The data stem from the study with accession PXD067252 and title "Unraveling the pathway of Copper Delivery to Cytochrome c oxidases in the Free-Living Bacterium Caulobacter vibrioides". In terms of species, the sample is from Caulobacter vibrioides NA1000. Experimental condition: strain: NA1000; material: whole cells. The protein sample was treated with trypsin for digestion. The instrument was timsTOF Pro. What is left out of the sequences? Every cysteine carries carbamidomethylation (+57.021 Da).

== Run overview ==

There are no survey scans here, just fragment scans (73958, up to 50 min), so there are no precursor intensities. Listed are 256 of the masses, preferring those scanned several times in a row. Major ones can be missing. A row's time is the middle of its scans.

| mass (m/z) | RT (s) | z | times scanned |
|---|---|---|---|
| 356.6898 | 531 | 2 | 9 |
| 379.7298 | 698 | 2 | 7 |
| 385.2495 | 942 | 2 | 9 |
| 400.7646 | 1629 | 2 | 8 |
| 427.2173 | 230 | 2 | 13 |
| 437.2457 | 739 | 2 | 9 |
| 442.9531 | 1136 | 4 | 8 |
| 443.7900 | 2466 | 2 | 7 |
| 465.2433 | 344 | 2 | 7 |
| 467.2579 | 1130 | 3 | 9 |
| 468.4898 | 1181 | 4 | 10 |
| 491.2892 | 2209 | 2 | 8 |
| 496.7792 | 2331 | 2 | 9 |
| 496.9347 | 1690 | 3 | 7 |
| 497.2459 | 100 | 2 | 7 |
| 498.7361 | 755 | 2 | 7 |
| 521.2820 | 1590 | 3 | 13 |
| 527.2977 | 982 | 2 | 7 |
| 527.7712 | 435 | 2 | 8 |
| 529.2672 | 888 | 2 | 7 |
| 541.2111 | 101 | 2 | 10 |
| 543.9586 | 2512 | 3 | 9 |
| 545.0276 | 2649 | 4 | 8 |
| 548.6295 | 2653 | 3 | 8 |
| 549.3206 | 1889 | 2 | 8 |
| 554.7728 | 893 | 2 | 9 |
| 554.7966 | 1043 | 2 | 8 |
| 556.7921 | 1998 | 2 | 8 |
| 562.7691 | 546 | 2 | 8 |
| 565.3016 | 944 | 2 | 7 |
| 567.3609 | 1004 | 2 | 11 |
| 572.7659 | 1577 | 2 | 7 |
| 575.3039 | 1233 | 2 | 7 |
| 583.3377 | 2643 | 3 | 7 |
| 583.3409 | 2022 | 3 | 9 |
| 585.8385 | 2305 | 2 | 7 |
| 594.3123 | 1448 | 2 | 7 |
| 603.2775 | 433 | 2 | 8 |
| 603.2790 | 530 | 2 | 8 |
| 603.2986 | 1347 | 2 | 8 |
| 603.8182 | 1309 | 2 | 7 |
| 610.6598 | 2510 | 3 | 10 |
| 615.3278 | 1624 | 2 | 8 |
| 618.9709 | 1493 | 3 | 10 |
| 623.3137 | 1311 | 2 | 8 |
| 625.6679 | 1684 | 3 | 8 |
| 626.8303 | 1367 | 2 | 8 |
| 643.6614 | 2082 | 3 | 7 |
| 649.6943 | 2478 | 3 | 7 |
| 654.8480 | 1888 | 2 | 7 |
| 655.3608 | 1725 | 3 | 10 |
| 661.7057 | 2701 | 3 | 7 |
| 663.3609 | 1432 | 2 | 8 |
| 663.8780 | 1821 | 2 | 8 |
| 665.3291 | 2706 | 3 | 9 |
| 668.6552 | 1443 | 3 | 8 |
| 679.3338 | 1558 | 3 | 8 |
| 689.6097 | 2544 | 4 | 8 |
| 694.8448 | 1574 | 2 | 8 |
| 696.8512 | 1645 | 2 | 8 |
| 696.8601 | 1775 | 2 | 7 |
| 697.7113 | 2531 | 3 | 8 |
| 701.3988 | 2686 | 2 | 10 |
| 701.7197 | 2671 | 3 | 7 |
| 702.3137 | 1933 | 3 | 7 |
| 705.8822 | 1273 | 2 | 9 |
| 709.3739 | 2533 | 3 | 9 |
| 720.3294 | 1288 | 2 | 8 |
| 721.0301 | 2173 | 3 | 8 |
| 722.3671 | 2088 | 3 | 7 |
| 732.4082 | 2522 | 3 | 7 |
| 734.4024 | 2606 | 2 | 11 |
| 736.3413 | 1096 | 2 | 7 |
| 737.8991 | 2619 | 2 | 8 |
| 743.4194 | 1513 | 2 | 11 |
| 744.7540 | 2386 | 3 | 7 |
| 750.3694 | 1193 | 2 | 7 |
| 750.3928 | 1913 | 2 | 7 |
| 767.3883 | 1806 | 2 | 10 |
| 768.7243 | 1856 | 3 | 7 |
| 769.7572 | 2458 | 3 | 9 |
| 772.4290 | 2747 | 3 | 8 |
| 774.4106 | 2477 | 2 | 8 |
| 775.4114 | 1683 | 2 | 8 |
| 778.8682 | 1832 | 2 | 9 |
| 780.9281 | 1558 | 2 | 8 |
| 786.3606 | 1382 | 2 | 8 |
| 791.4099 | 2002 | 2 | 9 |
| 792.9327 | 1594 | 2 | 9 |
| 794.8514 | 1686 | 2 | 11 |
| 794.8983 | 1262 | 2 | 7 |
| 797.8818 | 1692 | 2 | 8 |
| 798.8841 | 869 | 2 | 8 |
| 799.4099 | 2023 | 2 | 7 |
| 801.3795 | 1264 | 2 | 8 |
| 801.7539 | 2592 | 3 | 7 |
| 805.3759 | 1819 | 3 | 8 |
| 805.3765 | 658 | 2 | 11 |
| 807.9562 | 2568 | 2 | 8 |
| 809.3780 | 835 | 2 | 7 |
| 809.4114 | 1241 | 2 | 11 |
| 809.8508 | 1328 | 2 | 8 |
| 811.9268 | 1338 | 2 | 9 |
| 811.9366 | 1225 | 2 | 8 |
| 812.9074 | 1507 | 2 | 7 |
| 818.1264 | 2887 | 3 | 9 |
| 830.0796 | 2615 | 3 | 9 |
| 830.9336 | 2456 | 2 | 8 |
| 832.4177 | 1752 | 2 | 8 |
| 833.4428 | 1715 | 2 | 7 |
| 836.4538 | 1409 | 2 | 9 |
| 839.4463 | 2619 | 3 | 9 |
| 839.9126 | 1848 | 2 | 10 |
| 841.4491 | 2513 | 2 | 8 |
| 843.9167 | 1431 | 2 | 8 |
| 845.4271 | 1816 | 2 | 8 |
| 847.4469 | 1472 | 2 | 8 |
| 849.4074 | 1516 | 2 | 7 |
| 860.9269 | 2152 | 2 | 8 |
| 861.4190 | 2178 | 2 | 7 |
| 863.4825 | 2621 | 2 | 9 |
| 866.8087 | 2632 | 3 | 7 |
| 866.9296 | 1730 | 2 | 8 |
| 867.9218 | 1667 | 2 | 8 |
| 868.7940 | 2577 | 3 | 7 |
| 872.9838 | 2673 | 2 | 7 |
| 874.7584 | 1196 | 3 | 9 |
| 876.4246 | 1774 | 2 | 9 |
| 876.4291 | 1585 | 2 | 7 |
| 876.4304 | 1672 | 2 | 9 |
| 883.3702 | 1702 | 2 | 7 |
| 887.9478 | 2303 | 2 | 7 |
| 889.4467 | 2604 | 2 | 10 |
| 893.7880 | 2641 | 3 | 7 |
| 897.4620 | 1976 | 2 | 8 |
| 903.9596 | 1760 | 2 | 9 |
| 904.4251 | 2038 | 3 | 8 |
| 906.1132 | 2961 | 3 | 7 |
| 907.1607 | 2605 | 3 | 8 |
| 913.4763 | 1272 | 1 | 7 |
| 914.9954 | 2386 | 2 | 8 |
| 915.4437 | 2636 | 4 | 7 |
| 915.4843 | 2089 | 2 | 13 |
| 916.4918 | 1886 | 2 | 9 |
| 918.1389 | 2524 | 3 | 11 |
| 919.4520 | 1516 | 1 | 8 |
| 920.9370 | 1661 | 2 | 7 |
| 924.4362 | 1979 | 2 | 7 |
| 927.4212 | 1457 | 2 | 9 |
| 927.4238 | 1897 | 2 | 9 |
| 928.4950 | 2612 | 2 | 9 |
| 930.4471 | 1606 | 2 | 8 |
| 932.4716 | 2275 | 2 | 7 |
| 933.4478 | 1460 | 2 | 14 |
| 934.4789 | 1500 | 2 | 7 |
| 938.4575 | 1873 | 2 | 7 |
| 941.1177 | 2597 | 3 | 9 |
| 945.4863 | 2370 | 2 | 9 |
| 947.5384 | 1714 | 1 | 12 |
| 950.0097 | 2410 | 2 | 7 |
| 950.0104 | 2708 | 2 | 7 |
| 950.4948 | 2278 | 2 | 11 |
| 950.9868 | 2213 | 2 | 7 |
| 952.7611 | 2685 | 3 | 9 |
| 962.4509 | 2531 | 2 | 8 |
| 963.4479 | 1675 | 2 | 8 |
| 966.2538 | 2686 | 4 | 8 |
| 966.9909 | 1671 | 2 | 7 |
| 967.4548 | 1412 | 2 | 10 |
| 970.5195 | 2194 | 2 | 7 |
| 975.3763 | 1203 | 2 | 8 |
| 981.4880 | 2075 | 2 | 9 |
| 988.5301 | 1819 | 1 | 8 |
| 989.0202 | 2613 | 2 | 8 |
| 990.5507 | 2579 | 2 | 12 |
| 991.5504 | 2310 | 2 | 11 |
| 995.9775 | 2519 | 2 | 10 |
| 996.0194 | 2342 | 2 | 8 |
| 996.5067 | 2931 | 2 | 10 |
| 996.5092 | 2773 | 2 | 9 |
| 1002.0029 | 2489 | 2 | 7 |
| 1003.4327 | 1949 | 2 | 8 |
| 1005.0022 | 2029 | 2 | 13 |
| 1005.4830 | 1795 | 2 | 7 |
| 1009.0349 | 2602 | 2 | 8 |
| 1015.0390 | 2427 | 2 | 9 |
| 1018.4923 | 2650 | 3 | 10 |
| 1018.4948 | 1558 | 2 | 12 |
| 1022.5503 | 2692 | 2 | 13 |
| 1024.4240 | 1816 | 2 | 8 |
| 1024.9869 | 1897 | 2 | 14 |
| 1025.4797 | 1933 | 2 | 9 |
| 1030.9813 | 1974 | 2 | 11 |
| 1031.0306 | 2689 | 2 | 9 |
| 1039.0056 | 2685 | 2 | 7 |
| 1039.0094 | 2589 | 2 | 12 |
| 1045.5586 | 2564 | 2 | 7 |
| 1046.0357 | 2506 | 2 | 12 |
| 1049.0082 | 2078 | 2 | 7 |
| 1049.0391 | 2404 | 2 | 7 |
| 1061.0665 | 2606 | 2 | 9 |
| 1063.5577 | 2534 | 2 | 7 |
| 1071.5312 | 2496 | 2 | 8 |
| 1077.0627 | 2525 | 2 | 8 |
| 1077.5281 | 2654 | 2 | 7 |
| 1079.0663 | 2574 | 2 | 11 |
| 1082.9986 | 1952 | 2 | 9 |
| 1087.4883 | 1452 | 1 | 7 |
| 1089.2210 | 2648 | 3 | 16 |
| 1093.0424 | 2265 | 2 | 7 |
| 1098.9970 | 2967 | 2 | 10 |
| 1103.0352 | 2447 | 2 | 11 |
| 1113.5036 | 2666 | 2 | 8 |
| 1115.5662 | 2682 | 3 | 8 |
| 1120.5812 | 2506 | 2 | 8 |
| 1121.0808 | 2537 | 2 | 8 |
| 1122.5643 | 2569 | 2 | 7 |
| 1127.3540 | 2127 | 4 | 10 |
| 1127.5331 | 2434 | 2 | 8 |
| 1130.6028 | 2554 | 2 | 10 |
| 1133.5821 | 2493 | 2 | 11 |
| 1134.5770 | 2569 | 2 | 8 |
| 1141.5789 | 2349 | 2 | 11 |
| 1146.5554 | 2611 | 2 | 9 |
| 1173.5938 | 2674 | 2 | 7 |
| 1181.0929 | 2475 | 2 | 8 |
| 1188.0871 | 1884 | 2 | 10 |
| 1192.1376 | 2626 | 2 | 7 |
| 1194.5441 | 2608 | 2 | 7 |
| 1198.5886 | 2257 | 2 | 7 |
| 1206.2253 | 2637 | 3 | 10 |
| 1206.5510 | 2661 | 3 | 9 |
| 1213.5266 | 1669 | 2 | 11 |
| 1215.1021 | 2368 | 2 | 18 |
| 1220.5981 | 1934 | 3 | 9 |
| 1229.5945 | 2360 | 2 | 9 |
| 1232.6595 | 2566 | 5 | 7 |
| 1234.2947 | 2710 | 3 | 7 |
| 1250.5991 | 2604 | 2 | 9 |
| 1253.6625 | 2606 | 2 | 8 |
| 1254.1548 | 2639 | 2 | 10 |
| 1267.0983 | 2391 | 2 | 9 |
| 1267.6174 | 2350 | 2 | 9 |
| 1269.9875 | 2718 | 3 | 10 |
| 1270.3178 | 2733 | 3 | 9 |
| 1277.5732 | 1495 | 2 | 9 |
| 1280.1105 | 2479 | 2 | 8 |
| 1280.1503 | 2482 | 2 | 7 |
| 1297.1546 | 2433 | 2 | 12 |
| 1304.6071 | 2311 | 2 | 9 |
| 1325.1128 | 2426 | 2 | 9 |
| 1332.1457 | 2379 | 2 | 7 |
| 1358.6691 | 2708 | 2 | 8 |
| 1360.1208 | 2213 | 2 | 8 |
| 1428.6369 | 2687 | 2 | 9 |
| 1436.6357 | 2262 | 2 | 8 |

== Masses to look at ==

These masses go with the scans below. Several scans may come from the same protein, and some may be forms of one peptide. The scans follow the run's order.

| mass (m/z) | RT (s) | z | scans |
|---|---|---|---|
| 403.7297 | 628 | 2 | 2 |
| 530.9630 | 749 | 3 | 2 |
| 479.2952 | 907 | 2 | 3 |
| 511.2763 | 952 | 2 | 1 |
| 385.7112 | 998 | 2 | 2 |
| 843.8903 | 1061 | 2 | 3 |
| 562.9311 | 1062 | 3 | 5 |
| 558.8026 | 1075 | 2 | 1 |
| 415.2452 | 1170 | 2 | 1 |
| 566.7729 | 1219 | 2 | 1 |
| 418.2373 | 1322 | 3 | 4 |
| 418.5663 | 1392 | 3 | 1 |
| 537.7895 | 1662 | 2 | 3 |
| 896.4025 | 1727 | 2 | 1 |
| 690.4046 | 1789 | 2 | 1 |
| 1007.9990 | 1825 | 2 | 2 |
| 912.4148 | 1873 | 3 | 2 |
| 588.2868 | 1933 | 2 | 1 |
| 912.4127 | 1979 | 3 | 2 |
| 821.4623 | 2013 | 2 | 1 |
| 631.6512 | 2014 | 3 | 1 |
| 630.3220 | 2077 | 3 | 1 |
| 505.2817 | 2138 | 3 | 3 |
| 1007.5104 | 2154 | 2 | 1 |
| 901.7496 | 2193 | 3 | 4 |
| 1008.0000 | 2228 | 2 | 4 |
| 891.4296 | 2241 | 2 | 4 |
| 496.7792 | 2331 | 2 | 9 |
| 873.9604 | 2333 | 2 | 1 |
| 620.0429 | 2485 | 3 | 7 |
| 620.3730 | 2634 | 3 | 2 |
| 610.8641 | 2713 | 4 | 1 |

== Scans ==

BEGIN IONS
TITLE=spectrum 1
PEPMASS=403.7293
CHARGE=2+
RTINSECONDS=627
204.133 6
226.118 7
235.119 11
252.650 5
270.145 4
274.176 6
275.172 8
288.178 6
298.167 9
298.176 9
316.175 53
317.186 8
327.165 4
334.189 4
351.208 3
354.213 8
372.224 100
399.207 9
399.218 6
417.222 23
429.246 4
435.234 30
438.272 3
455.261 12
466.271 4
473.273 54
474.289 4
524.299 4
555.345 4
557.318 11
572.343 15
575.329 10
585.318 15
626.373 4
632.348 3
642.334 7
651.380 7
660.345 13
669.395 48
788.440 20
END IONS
Peak identities: 204.133 (y(2)), 226.118 (int. PAG), 235.119 (b(2)), 270.145 (int. TPA), 275.172 (y(3)), 298.176 (int. PVT), 316.175 (b(3)-H2O), 327.165 (int. TPAG), 334.189 (b(3)), 354.213 (y(4)-H2O), 372.224 (y(4)), 417.222 (b(4)-H2O), 435.234 (b(4)), 455.261 (y(5)-H2O), 473.273 (y(5)), 572.343 (y(6)), 585.318 (b(6)-H2O), 632.348 (a(7)), 642.334 (b(7)-H2O), 651.380 (y(7)-H2O), 660.345 (b(7)), 669.395 (y(7))
Call: HPVTPAGK (near certain, 99%)
Protein: Large ribosomal subunit protein uL2 (rplB, B8H4D7)

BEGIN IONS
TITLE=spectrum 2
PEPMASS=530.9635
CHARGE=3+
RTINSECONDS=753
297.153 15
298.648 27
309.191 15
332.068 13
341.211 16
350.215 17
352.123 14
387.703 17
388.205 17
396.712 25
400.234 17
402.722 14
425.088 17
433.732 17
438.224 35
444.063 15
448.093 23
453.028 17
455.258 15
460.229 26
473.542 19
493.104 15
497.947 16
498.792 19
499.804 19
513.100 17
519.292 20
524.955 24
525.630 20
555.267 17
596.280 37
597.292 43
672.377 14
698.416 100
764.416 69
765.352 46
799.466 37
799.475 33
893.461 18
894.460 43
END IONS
Peak identities: 298.648 (b(6)^2), 387.703 (b(8)-H2O^2), 396.712 (b(8)^2), 400.234 (y(8)^2), 438.224 (b(9)-H2O^2), 524.955 (precursor-H2O^3), 596.280 (b(6)), 698.416 (y(7)), 799.466 (y(8)), 893.461 (b(9))
Call: TSGGRHPVTPAGKPTK (toss-up, 60%)
Protein: Large ribosomal subunit protein uL2 (rplB, B8H4D7), if the peptide is right

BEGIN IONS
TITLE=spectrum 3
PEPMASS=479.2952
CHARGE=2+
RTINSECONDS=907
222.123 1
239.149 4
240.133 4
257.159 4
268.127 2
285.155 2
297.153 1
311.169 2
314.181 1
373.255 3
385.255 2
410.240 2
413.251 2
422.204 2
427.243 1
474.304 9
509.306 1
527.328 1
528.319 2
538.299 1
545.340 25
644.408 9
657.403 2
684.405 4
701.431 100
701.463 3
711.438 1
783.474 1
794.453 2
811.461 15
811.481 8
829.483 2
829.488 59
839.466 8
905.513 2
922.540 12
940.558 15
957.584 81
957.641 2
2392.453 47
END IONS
Peak identities: 239.149 (b(2)-H2O), 240.133 (b(2)-NH3), 257.159 (b(2)), 285.155 (int. QGV), 297.153 (b(3)-NH3), 314.181 (b(3)), 373.255 (y(3)), 385.255 (a(4)), 413.251 (b(4)), 474.304 (y(4)), 527.328 (y(5)-H2O), 528.319 (y(5)-NH3), 545.340 (y(5)), 644.408 (y(6)), 684.405 (b(7)), 701.431 (y(7)), 783.474 (b(8)), 811.481 (y(8)-H2O), 829.488 (y(8)), 957.584 (precursor)
Call: KQGVATVVR (near certain, 99%)
Protein: Large ribosomal subunit protein uL2 (rplB, B8H4D7)

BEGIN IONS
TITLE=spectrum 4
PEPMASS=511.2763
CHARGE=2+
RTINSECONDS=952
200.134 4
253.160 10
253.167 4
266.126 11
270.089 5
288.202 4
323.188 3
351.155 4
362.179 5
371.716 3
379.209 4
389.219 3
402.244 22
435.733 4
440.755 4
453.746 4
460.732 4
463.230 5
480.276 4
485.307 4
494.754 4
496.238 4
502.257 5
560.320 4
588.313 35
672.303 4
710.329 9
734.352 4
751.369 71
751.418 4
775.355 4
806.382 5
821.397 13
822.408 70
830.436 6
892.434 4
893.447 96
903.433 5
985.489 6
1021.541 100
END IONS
Peak identities: 253.167 (b(3)-H2O), 288.202 (y(2)), 402.244 (y(3)), 588.313 (y(5)), 734.352 (b(7)), 751.369 (y(6)), 822.408 (y(7)), 893.447 (y(8)), 1021.541 (precursor)
Call: KAAYADNLR (near certain, 99%)
Protein: Uncharacterized protein (CCNA_02025, A0A0H3C9M9)

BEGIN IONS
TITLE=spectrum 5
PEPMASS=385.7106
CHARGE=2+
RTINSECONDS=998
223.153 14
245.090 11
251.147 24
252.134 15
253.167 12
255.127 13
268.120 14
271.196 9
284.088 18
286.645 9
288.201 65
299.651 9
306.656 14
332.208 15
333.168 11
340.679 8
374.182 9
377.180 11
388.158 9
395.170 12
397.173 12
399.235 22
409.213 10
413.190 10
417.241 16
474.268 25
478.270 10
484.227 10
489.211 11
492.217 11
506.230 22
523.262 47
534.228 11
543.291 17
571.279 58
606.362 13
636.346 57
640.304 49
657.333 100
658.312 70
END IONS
Peak identities: 288.201 (y(2)), 399.235 (y(3)-H2O), 474.268 (y(4)), 543.291 (y(5)), 640.304 (y(6)-NH3), 657.333 (y(6))
Call: LNS[Dehydrated]GELR (very likely, 90%)
Protein: Large ribosomal subunit protein uL2 (rplB, B8H4D7)

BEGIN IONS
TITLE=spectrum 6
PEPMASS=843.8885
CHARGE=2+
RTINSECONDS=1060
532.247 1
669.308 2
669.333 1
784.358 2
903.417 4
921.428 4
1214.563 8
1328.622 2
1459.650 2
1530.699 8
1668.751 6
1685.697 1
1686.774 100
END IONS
Peak identities: 532.247 (y(6)), 669.308 (y(7)), 669.333 (b(7)), 784.358 (b(8)), 903.417 (y(9)), 921.428 (b(9)), 1214.563 (y(12)), 1328.622 (y(13)), 1459.650 (y(14)), 1530.699 (y(15)), 1686.774 (precursor)
Call: GVAMNPVDHPHGGGEGR (near certain, 99%)
Protein: Large ribosomal subunit protein uL2 (rplB, B8H4D7)

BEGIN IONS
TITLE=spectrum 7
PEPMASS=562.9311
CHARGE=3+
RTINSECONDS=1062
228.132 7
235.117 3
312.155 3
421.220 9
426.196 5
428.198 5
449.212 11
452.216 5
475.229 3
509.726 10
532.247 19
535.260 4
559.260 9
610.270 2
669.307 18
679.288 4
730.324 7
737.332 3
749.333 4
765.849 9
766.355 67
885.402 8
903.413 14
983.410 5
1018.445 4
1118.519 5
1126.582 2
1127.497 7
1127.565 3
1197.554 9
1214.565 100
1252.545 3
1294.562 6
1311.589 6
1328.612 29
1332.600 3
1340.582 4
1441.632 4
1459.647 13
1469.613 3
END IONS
Same neutral mass as scan 6, at another charge and at about the same time. Recurring here: scan 6's y(6), y(7), y(9), y(12), y(13) and y(14).
Peak identities: 228.132 (b(3)), 235.117 (int. HP), 312.155 (int. PVD), 426.196 (int. NPVD), 449.212 (int. PVDH), 452.216 (y(9)^2), 475.229 (y(5)), 509.726 (y(10)^2), 532.247 (y(6)), 559.260 (y(11)^2), 669.307 (y(7)), 730.324 (y(14)^2), 749.333 (y(8)-NH3), 765.849 (y(15)^2), 766.355 (y(8)), 885.402 (y(9)-H2O), 903.413 (y(9)), 1018.445 (y(10)), 1197.554 (y(12)-NH3), 1214.565 (y(12)), 1252.545 (b(13)-NH3), 1311.589 (y(13)-NH3), 1328.612 (y(13)), 1441.632 (y(14)-H2O), 1459.647 (y(14))
Call: GVAMNPVDHPHGGGEGR (near certain, 99%)
Protein: Large ribosomal subunit protein uL2 (rplB, B8H4D7)

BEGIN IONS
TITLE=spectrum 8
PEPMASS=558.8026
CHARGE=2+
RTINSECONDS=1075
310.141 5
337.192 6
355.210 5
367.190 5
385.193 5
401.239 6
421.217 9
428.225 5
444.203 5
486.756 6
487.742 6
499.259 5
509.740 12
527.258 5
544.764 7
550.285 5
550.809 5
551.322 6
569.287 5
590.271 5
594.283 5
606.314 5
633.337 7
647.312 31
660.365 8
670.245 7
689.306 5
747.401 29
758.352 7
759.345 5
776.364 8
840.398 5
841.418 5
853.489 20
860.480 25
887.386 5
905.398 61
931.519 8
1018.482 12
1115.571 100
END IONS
Peak identities: 550.285 (precursor-NH3^2), 660.365 (y(6)), 747.401 (y(7)), 840.398 (b(9)-NH3), 860.480 (y(8)), 931.519 (y(9))
Call: GQALSGNQTIK (very likely, 90%)
Protein: Uncharacterized protein (CCNA_03907, A0A0H3IA90)

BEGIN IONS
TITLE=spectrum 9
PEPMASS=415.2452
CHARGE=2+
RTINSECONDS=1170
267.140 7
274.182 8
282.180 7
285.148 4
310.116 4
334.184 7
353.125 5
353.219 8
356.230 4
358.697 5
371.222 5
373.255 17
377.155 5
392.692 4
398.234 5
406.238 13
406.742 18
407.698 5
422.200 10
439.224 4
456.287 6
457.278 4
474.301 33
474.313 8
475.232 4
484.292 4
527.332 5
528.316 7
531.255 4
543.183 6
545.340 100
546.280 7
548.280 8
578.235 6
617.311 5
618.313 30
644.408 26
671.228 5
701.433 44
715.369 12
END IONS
Relative to scan 3, this peptide measures about 128.10 Da lighter. The peaks in common include that scan's y(3), y(4), y(5), y(6) and y(7).
Peak identities: 267.140 (b(3)-H2O), 274.182 (y(2)), 356.230 (y(3)-NH3), 373.255 (y(3)), 406.238 (precursor-H2O^2), 439.224 (b(5)-H2O), 456.287 (y(4)-H2O), 457.278 (y(4)-NH3), 474.301 (y(4)), 527.332 (y(5)-H2O), 528.316 (y(5)-NH3), 545.340 (y(5)), 644.408 (y(6)), 701.433 (y(7))
Call: QGVATVVR (very likely, 90%)
Protein: Large ribosomal subunit protein uL2 (rplB, B8H4D7)

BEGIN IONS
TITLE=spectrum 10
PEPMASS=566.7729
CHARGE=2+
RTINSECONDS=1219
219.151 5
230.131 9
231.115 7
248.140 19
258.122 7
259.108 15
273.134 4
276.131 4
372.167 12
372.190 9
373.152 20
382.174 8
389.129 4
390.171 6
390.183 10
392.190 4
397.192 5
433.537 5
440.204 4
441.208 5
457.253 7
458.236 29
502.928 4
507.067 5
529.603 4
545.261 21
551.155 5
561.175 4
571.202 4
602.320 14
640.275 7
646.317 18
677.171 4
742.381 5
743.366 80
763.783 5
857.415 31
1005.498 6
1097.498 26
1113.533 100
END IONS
Peak identities: 248.140 (a(2)), 258.122 (b(2)-H2O), 259.108 (b(2)-NH3), 273.134 (y(5)^2), 276.131 (b(2)), 372.167 (b(3)-H2O), 372.190 (y(7)^2), 373.152 (b(3)-NH3), 390.183 (b(3)), 441.208 (y(4)-NH3), 458.236 (y(4)), 545.261 (y(5)), 646.317 (y(6)), 743.366 (y(7)), 857.415 (y(8))
Call: QFNPTSPGQ[Deamidated]R (toss-up, 60%)
Protein: Large ribosomal subunit protein uL2 (rplB, B8H4D7), if the peptide is right

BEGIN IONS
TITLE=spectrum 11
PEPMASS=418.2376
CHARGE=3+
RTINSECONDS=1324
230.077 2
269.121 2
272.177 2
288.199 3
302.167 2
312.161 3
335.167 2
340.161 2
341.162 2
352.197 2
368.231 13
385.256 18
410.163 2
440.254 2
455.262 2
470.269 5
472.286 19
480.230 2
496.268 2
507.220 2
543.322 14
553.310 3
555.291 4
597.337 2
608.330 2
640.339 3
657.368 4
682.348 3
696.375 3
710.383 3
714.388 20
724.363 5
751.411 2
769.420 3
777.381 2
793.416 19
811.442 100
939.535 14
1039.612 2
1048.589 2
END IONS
Peak identities: 288.199 (y(2)), 340.161 (int. PGNA), 368.231 (y(3)-NH3), 385.256 (y(3)), 455.262 (y(4)-NH3), 470.269 (y(9)^2), 472.286 (y(4)), 543.322 (y(5)), 640.339 (y(6)-NH3), 657.368 (y(6)), 696.375 (y(7)-H2O), 710.383 (b(7)), 714.388 (y(7)), 811.442 (y(8)), 939.535 (y(9))
Call: VDVKPGNASPLR (near certain, 99%)
Protein: Large ribosomal subunit protein uL2 (rplB, B8H4D7)

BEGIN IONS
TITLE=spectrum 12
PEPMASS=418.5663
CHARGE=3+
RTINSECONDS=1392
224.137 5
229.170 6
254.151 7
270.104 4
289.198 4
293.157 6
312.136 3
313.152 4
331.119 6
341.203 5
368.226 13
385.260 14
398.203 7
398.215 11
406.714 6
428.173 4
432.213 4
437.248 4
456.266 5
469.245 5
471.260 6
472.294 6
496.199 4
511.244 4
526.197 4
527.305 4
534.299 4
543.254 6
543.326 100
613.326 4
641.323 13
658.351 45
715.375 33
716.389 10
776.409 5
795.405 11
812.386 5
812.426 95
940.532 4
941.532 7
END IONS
Against scan 11, the neutral mass is about 0.99 Da heavier. The peaks in common include that scan's y(3), y(4) and y(5). Moved by the same mass: scan 11's y(6) to 658.351, y(7) to 715.375, y(8) to 812.426, y(9) to 940.532.
Peak identities: 368.226 (y(3)-NH3), 385.260 (y(3)), 398.203 (y(8)-NH3^2), 406.714 (y(8)^2), 472.294 (y(4)), 543.326 (y(5)), 641.323 (y(6)-NH3), 658.351 (y(6)), 715.375 (y(7)), 795.405 (y(8)-NH3), 812.426 (y(8)), 940.532 (y(9))
Call: VDVKPGN[Deamidated]ASPLR (near certain, 99%)
Protein: Large ribosomal subunit protein uL2 (rplB, B8H4D7)

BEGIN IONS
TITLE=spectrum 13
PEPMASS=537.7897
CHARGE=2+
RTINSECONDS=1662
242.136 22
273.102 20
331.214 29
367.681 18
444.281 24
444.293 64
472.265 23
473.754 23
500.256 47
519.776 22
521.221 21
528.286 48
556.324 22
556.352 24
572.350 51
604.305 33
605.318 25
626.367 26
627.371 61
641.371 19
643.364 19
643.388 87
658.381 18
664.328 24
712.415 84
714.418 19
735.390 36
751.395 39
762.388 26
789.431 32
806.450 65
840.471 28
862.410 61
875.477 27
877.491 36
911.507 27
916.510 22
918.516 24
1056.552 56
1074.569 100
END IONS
Peak identities: 444.293 (y(4)), 572.350 (y(5)), 626.367 (y(6)-NH3), 643.388 (y(6)), 789.431 (y(7)-NH3), 806.450 (y(7)), 877.491 (y(8)), 1074.569 (precursor)
Call: S[Dehydrated]AGAYAQLVGR (likely, 80%)
Protein: Large ribosomal subunit protein uL2 (rplB, B8H4D7), if the peptide is right

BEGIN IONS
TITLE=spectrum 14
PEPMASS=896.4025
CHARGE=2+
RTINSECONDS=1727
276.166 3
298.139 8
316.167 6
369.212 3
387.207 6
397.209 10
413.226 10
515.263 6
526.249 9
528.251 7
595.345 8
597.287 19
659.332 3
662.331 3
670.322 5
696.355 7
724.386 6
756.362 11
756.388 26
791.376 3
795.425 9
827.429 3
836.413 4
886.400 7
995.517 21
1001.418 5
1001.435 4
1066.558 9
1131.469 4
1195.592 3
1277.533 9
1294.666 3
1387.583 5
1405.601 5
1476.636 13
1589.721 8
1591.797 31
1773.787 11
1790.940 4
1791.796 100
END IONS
Peak identities: 276.166 (y(2)), 316.167 (b(3)), 387.207 (b(4)), 413.226 (y(3)), 515.263 (b(5)), 528.251 (y(4)), 662.331 (b(6)), 670.322 (y(6)), 791.376 (b(7)), 886.400 (y(8)), 1001.435 (y(9)), 1277.533 (y(11)), 1387.583 (y(12)-H2O), 1405.601 (y(12)), 1476.636 (y(13)), 1589.721 (y(14)), 1791.796 (precursor)
Call: AMIAQFEDESAADHTR (near certain, 99%)
Protein: N-acetyl-gamma-glutamyl-phosphate reductase (argC, B8H555)
Probably mixed in: VVPAEVEAPAAPPTNEAK [z=2] - 595.345 (b(6)), 659.332 (y(6)), 724.386 (b(7)), 756.388 (y(7)), 795.425 (b(8)), 827.429 (y(8)), 995.517 (y(10)), 1066.558 (y(11)), 1195.592 (y(12)), 1294.666 (y(13)), 1591.797 (y(16))

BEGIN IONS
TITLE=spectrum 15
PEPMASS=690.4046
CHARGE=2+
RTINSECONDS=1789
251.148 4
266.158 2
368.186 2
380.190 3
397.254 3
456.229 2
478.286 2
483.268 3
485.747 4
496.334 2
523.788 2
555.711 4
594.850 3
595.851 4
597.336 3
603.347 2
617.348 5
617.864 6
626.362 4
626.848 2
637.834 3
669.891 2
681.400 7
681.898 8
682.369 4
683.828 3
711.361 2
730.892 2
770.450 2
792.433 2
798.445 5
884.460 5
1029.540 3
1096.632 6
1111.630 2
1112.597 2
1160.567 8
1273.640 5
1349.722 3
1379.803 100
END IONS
Peak identities: 397.254 (y(3)), 483.268 (b(9)-H2O^2), 617.348 (b(11)^2), 681.400 (precursor-H2O^2), 681.898 (precursor-NH3^2), 884.460 (y(7)), 1096.632 (b(10)), 1379.803 (precursor)
Call: GLVLIDRSELHK (very likely, 90%)
Protein: Large ribosomal subunit protein uL2 (rplB, B8H4D7)

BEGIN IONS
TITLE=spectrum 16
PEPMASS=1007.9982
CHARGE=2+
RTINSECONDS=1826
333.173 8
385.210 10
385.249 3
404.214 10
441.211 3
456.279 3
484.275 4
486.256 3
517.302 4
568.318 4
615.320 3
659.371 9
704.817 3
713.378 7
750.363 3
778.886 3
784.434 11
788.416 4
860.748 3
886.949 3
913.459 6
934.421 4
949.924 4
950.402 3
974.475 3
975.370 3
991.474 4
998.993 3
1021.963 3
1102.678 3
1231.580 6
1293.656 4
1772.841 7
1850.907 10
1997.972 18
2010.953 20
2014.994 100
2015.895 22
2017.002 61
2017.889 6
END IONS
Peak identities: 333.173 (y(3)), 404.214 (y(4)), 517.302 (y(5)), 659.371 (y(7)), 998.993 (precursor-H2O^2), 1850.907 (b(20)-H2O), 2014.994 (precursor)
Call: AGLADDAADLAN[Deamidated]EKAALADAK (long shot, 25%); else AGLADDAADLANEKAALADAK as its M+1 isotope (long shot, 20%); else DRNSEVDPEALEAALAASR as its M+1 isotope (long shot, 5%)
Protein: Uncharacterized protein (CA606_18250, A0A290MPV0), if the peptide is right

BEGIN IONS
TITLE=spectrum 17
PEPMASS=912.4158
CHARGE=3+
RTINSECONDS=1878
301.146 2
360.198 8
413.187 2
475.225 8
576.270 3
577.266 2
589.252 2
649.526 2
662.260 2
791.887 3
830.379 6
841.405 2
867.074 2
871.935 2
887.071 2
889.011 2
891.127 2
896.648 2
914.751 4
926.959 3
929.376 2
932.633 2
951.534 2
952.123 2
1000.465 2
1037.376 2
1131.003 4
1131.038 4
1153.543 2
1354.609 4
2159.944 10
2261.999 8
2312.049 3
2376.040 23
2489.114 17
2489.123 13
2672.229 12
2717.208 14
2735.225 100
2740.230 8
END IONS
Peak identities: 360.198 (b(3)), 475.225 (b(4)), 576.270 (b(5)), 577.266 (y(10)^2), 830.379 (y(23)^3), 926.959 (y(18)^2), 1000.465 (y(19)^2), 1131.003 (y(21)^2), 1153.543 (y(10)), 1354.609 (y(12)), 2159.944 (y(20)), 2312.049 (y(22)-CH4SO), 2376.040 (y(22)), 2489.123 (y(23)), 2735.225 (precursor)
Call: M[Oxidation]VLDTCM[Oxidation]ATVGAVSNPDHMNQNLGK (very likely, 90%)
Protein: Large ribosomal subunit protein uL2 (rplB, B8H4D7)

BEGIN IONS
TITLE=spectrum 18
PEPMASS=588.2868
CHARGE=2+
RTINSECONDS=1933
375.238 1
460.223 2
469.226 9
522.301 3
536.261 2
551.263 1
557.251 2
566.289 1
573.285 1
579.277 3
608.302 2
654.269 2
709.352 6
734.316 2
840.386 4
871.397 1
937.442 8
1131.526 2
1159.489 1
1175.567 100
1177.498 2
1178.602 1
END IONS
Peak identities: no assignments
Call: no confident match

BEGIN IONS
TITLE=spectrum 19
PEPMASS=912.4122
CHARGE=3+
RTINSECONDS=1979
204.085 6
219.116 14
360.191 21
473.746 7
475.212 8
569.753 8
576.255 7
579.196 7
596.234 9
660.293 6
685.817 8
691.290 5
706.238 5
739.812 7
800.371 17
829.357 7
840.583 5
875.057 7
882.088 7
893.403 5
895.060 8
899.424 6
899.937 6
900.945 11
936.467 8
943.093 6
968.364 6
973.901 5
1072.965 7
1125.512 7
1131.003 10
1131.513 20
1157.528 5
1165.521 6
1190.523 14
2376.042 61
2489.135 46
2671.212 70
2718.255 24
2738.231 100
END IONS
Same precursor as scan 17, but 2 min later. A modification may sit on another residue here, which would move the fragments between the two sites. Recurring here: that scan's b(3), y(21)^2, y(22) and y(23).
Peak identities: 219.116 (a(2)), 360.191 (b(3)), 685.817 (y(12)^2), 899.424 (y(17)^2), 1131.003 (y(21)^2), 1131.513 (b(11)-CH4SO), 2376.042 (y(22)), 2489.135 (y(23))
Call: M[Oxidation]VLDTCMATVGAVSNPDHM[Oxidation]NQNLGK (toss-up, 60%)
Protein: Large ribosomal subunit protein uL2 (rplB, B8H4D7), if the peptide is right

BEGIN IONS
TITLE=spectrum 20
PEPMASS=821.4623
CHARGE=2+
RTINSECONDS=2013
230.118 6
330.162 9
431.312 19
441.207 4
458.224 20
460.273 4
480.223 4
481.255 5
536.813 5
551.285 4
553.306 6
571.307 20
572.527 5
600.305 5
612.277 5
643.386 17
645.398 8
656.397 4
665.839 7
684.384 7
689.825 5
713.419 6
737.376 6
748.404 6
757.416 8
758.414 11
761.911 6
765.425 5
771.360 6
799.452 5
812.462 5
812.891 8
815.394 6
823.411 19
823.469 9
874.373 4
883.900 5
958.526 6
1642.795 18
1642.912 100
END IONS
Peak identities: 330.162 (b(3)), 431.312 (y(3)), 458.224 (b(4)), 553.306 (b(5)-H2O), 571.307 (b(5)), 643.386 (y(5)), 656.397 (a(6)), 684.384 (b(6)), 713.419 (y(12)^2), 748.404 (b(13)^2), 758.414 (y(6)), 812.462 (precursor-H2O^2), 958.526 (y(8))
Call: TDLQLISIDPDKRK (near certain, 99%)
Protein: N-acetyl-gamma-glutamyl-phosphate reductase (argC, B8H555)

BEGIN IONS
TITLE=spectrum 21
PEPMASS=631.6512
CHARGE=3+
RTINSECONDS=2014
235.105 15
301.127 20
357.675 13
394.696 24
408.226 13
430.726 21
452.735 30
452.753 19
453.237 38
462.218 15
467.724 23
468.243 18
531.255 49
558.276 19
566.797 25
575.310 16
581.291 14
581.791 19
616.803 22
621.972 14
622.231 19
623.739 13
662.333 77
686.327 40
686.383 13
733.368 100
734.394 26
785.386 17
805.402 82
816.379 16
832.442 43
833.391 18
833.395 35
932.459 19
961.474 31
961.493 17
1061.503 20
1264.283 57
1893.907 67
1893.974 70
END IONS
Peak identities: 301.127 (b(2)), 462.218 (y(4)), 468.243 (b(4)-H2O), 531.255 (b(9)^2), 558.276 (y(5)-NH3), 575.310 (y(5)), 662.333 (y(6)), 686.327 (b(6)), 733.368 (y(7)), 805.402 (a(7)), 816.379 (b(7)-NH3), 832.442 (y(8)), 833.395 (b(7)), 932.459 (b(8)), 961.493 (y(9)), 1061.503 (b(9))
Call: HYKGEAFVEVASLDEAK (near certain, 99%)
Protein: N-acetyl-gamma-glutamyl-phosphate reductase (argC, B8H555)

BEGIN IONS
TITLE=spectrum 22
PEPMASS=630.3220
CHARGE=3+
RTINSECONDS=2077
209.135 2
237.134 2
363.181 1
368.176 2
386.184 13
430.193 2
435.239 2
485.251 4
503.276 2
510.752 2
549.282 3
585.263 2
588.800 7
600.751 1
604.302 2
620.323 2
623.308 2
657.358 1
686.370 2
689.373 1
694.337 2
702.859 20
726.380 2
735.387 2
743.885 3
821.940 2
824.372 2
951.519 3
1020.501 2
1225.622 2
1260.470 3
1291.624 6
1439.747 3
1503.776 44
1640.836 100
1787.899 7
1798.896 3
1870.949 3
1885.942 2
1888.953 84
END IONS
Peak identities: 237.134 (int. HV), 363.181 (y(3)), 368.176 (b(3)-H2O), 386.184 (b(3)), 435.239 (b(7)^2), 485.251 (b(4)), 510.752 (y(9)^2), 588.800 (y(10)^2), 604.302 (b(10)-H2O^2), 694.337 (y(12)-NH3^2), 702.859 (y(12)^2), 743.885 (y(13)-NH3^2), 824.372 (y(7)), 1020.501 (y(9)), 1225.622 (b(10)), 1291.624 (y(11)), 1503.776 (y(13)), 1640.836 (y(14)), 1787.899 (y(15)), 1888.953 (precursor)
Call: TFHVLDRPVCSTLMGR (near certain, 99%)
Protein: Acetyltransferase (CCNA_02731, A0A0H3CCY3)

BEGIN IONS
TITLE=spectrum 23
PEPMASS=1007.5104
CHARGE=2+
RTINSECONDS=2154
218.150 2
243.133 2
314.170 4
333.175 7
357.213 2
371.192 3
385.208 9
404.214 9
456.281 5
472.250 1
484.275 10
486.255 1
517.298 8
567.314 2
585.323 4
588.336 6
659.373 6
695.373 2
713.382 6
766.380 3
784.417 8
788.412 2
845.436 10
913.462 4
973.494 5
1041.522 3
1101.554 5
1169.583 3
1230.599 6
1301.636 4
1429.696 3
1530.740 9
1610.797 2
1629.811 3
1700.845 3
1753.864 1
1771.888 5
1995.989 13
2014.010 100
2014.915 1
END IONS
Peak identities: 218.150 (y(2)), 333.175 (y(3)), 404.214 (y(4)), 517.298 (y(5)), 588.336 (y(6)), 659.373 (y(7)), 1610.797 (b(17)), 2014.010 (precursor)
Call: AGLADDAADLANEKAALADAK (very likely, 90%)
Protein: Uncharacterized protein (CA606_18250, A0A290MPV0)

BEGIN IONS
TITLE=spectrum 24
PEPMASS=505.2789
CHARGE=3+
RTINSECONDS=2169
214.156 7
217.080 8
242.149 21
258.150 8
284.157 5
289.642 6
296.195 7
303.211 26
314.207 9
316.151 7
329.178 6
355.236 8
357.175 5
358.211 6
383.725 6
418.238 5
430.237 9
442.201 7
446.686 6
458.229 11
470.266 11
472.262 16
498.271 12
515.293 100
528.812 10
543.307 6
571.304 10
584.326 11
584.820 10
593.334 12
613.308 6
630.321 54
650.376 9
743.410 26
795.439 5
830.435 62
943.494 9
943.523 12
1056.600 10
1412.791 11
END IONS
Against scan 20, the neutral mass is about 128.10 Da lighter. Recurring here: that scan's b(4) and b(5). Shifted by that mass: that scan's y(3) to 303.211 (y(2) here), y(5) to 515.293 (y(4) here), y(6) to 630.321 (y(5) here), y(8) to 830.435 (y(7) here).
Peak identities: 214.156 (int. LQ-CO), 217.080 (b(2)), 242.149 (int. LQ), 258.150 (y(4)^2), 296.195 (int. LIS-H2O), 303.211 (y(2)), 314.207 (int. LIS), 316.151 (int. SID), 355.236 (int. LQL), 357.175 (int. DLQ), 418.238 (y(3)), 458.229 (b(4)), 472.262 (y(8)^2), 498.271 (y(4)-NH3), 515.293 (y(4)), 528.812 (y(9)^2), 571.304 (b(5)), 584.326 (y(10)-NH3^2), 630.321 (y(5)), 743.410 (y(6)), 830.435 (y(7)), 943.523 (y(8)), 1056.600 (y(9)), 1412.791 (y(12))
Call: TDLQLISIDPDKR (near certain, 99%)
Protein: N-acetyl-gamma-glutamyl-phosphate reductase (argC, B8H555)

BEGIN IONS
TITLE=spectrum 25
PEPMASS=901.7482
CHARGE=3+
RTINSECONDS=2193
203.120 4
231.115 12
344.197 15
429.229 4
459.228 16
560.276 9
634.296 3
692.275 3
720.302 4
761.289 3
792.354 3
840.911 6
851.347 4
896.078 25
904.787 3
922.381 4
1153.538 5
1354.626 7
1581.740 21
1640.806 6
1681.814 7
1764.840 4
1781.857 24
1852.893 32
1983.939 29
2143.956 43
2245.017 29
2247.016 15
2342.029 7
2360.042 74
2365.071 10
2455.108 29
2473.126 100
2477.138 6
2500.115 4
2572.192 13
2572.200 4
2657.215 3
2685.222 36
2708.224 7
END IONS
Peak identities: 203.120 (a(2)), 231.115 (b(2)), 344.197 (b(3)), 459.228 (b(4)), 560.276 (b(5)), 634.296 (y(11)^2), 720.302 (b(6)), 840.911 (y(16)^2), 851.347 (b(7)), 896.078 (precursor-NH3^3), 922.381 (b(8)), 1153.538 (y(10)), 1354.626 (y(12)), 1581.740 (y(15)), 1764.840 (y(17)-NH3), 1781.857 (y(17)), 1852.893 (y(18)), 1983.939 (y(19)), 2143.956 (y(20)), 2245.017 (y(21)), 2342.029 (y(22)-H2O), 2360.042 (y(22)), 2455.108 (y(23)-H2O), 2473.126 (y(23)), 2500.115 (b(23)), 2572.192 (y(24))
Call: MVLDTCMATVGAVSNPDHMNQNLGK (near certain, 99%)
Protein: Large ribosomal subunit protein uL2 (rplB, B8H4D7)

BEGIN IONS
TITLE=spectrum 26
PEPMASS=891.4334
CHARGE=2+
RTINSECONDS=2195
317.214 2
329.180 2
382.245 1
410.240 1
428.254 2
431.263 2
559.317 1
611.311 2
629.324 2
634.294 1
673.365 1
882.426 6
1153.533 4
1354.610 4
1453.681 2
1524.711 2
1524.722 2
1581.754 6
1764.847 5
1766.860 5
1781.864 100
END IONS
Against scan 25, the neutral mass is about 921.37 Da lighter. Recurring here: scan 25's y(10), y(11)^2, y(12) and y(15).
Peak identities: 317.214 (y(3)), 329.180 (b(4)), 410.240 (b(5)-H2O), 428.254 (b(5)), 431.263 (y(4)), 559.317 (y(5)), 611.311 (b(7)-H2O), 629.324 (b(7)), 634.294 (y(11)^2), 673.365 (y(6)), 882.426 (precursor-H2O^2), 1153.533 (y(10)), 1354.610 (y(12)), 1453.681 (y(13)), 1524.722 (y(14)), 1581.754 (y(15)), 1781.864 (precursor)
Call: TVGAVSNPDHMNQNLGK (near certain, 99%)
Protein: Large ribosomal subunit protein uL2 (rplB, B8H4D7)

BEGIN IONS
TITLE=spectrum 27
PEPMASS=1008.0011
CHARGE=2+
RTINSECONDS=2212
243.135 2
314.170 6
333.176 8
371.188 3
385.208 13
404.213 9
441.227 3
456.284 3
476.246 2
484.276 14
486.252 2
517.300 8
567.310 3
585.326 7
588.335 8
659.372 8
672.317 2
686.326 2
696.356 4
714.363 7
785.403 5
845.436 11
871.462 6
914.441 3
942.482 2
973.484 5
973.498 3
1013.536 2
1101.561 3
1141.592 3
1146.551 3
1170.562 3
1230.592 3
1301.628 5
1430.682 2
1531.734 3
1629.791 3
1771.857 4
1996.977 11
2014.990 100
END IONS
Peak identities: no assignments
Call: no peptide assigned

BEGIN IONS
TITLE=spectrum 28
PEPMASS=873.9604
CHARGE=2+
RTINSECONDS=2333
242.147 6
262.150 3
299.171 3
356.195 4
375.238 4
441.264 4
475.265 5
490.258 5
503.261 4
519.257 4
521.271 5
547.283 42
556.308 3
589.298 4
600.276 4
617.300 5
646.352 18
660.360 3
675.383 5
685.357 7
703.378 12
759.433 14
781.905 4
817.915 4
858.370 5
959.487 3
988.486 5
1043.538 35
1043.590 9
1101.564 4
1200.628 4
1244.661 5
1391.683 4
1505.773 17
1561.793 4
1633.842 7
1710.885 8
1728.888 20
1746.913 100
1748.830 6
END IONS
Peak identities: no assignments
Call: unassigned
Seems to contain ions of: AIGLSNFPSAQLEEAAK [z=2] - 556.308 (b(6)), 660.360 (y(6)), 703.378 (b(7)), 1043.538 (y(10)), 1391.683 (y(13)), 1561.793 (y(15))

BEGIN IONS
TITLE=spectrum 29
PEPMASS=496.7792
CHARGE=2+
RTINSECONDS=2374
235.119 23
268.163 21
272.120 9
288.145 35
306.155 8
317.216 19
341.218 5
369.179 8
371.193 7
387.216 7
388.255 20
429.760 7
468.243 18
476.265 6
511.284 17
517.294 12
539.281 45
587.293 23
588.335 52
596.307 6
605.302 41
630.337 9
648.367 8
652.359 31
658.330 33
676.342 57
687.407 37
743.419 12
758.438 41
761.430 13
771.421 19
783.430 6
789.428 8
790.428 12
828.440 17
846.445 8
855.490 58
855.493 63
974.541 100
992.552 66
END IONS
Peak identities: 317.216 (y(3)), 388.255 (y(4)), 587.293 (b(5)-H2O), 605.302 (b(5)), 630.337 (y(6)), 658.330 (b(6)-H2O), 676.342 (b(6)), 761.430 (a(7)), 771.421 (b(7)-H2O), 789.428 (b(7)), 828.440 (b(8)-H2O), 846.445 (b(8)), 855.493 (y(8)), 992.552 (precursor)
Call: HKPNQALGK (toss-up, 60%); else HPKNQALGK (long shot, 5%)
Protein: Uncharacterized protein (CCNA_02778, A0A0H3CD33), if the peptide is right

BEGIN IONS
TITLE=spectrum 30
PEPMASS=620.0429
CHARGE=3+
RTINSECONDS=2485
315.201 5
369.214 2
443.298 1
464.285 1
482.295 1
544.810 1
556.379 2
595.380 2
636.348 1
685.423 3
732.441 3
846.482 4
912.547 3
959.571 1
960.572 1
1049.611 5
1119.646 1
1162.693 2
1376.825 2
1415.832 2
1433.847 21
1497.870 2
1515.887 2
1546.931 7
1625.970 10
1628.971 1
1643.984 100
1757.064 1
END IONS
Peak identities: 315.201 (y(3)), 369.214 (int. PIGT), 443.298 (y(4)), 464.285 (b(5)-H2O), 482.295 (b(5)), 556.379 (y(5)), 595.380 (int. PIGTII), 685.423 (y(6)), 912.547 (y(8)), 1049.611 (y(9)), 1162.693 (y(10)), 1376.825 (y(12)), 1415.832 (b(13)), 1433.847 (y(13)), 1546.931 (y(14)), 1625.970 (y(15)-H2O), 1643.984 (y(15)), 1757.064 (y(16))
Call: TLPIGTIIHNIELKPAK (near certain, 99%)
Protein: Large ribosomal subunit protein uL2 (rplB, B8H4D7)

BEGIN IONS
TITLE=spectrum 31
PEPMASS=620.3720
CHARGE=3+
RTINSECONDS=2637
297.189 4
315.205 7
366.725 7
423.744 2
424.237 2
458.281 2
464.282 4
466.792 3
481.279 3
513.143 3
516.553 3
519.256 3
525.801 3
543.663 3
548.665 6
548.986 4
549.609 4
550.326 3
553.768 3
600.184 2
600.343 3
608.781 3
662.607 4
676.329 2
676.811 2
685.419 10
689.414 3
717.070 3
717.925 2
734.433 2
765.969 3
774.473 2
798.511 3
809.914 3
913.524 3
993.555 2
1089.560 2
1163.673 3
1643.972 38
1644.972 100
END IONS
Relative to scan 30, this peptide measures about 0.99 Da heavier. Shared peaks include that scan's y(3) and y(6). Shifted by that mass: that scan's y(8) to 913.524, y(10) to 1163.673, y(15) to 1644.972.
Peak identities: 315.205 (y(3)), 464.282 (b(5)-H2O), 525.801 (y(9)^2), 685.419 (y(6)), 689.414 (y(12)^2), 717.925 (y(13)^2), 774.473 (y(14)^2), 798.511 (y(7)), 913.524 (y(8)), 1163.673 (y(10)), 1644.972 (y(15))
Call: TLPIGTIIHN[Deamidated]IELKPAK (near certain, 98%)
Protein: Large ribosomal subunit protein uL2 (rplB, B8H4D7)

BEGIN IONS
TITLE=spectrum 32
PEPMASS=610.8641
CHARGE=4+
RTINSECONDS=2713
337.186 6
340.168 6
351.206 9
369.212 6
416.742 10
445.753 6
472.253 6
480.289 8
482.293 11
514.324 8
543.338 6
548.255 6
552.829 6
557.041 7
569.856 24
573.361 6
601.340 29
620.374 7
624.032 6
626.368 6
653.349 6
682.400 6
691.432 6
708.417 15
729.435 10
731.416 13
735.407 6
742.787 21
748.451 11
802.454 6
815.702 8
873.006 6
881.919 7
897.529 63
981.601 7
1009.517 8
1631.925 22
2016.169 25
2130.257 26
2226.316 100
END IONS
Compared with scan 30, this peptide measures about 582.32 Da heavier. The peaks in common include scan 30's b(5). Moved by the same mass: scan 30's y(3) to 897.529 (y(9) here), y(9) to 1631.925 (y(15) here), y(13) to 2016.169 (y(19) here), y(15) to 2226.316 (y(21) here).
Peak identities: 369.212 (int. PIGT), 482.293 (b(5)), 569.856 (y(11)^2), 601.340 (y(6)), 682.400 (y(13)-NH3^2), 708.417 (b(13)^2), 729.435 (y(7)), 742.787 (y(21)^3), 873.006 (y(16)^2), 897.529 (y(9)), 1631.925 (y(15)), 2016.169 (y(19)), 2226.316 (y(21))
Call: TLPIGTIIHNIELKPAKGGQIAR (very likely, 90%)
Protein: Large ribosomal subunit protein uL2 (rplB, B8H4D7)

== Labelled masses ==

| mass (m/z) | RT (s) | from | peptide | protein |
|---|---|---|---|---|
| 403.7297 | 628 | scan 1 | HPVTPAGK | rplB |
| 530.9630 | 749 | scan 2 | TSGGRHPVTPAGKPTK (uncertain) | rplB, if the peptide is right |
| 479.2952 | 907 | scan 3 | KQGVATVVR | rplB |
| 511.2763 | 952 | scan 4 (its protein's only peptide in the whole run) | KAAYADNLR | Uncharacterized protein (A0A0H3C9M9) (rests on one peptide) |
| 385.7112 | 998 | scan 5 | LNS[Dehydrated]GELR | rplB |
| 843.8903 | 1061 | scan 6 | GVAMNPVDHPHGGGEGR | rplB |
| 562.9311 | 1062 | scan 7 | GVAMNPVDHPHGGGEGR | rplB |
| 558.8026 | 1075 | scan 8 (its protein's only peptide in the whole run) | GQALSGNQTIK | Uncharacterized protein (A0A0H3IA90) (rests on one peptide) |
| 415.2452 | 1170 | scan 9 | QGVATVVR | rplB |
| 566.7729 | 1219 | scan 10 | QFNPTSPGQ[Deamidated]R (uncertain) | rplB, if the peptide is right |
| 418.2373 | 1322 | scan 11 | VDVKPGNASPLR | rplB |
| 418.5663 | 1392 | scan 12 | VDVKPGN[Deamidated]ASPLR | rplB |
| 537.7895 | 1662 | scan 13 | S[Dehydrated]AGAYAQLVGR (uncertain) | rplB, if the peptide is right |
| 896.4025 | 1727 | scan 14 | AMIAQFEDESAADHTR | argC |
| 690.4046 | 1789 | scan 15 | GLVLIDRSELHK | rplB |
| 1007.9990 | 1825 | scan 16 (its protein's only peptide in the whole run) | AGLADDAADLAN[Deamidated]EKAALADAK (only a guess) | Uncharacterized protein (A0A290MPV0), if the peptide is right (rests on one peptide) |
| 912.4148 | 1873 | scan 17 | M[Oxidation]VLDTCM[Oxidation]ATVGAVSNPDHMNQNLGK | rplB |
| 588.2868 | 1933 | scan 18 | unknown | - |
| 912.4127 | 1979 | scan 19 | M[Oxidation]VLDTCMATVGAVSNPDHM[Oxidation]NQNLGK (uncertain) | rplB, if the peptide is right |
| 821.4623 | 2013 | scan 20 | TDLQLISIDPDKRK | argC |
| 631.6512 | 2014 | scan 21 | HYKGEAFVEVASLDEAK | argC |
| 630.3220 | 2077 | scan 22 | TFHVLDRPVCSTLMGR | Acetyltransferase (A0A0H3CCY3) |
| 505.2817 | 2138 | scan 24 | TDLQLISIDPDKR | argC |
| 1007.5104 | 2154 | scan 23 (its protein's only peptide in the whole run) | AGLADDAADLANEKAALADAK | Uncharacterized protein (A0A290MPV0) (rests on one peptide) |
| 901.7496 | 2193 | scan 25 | MVLDTCMATVGAVSNPDHMNQNLGK | rplB |
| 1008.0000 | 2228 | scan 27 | unknown | - |
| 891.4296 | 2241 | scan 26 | TVGAVSNPDHMNQNLGK | rplB |
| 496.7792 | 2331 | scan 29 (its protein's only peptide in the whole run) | HKPNQALGK (uncertain) | Uncharacterized protein (A0A0H3CD33), if the peptide is right (rests on one peptide) |
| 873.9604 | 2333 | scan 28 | unknown | - |
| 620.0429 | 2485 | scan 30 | TLPIGTIIHNIELKPAK | rplB |
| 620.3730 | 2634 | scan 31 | TLPIGTIIHN[Deamidated]IELKPAK | rplB |
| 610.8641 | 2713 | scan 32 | TLPIGTIIHNIELKPAKGGQIAR | rplB |

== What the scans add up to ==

- Scans 1, 3, 5, 6, 7, 9, 11, 12, 15, 17, 25, 26, 30, 31 and 32: 11 peptides of Large ribosomal subunit protein uL2 (rplB, B8H4D7). These scans cover residues 15-26, 71-79, 122-156, 176-207, 222-238 and 244-251 of its 279 residues. Scans 2, 10, 13 and 19 may belong here too.
- Scans 14, 20, 21 and 24: 4 peptides of N-acetyl-gamma-glutamyl-phosphate reductase (argC, B8H555). These scans cover residues 28-41, 156-171 and 239-255 of its 317 residues.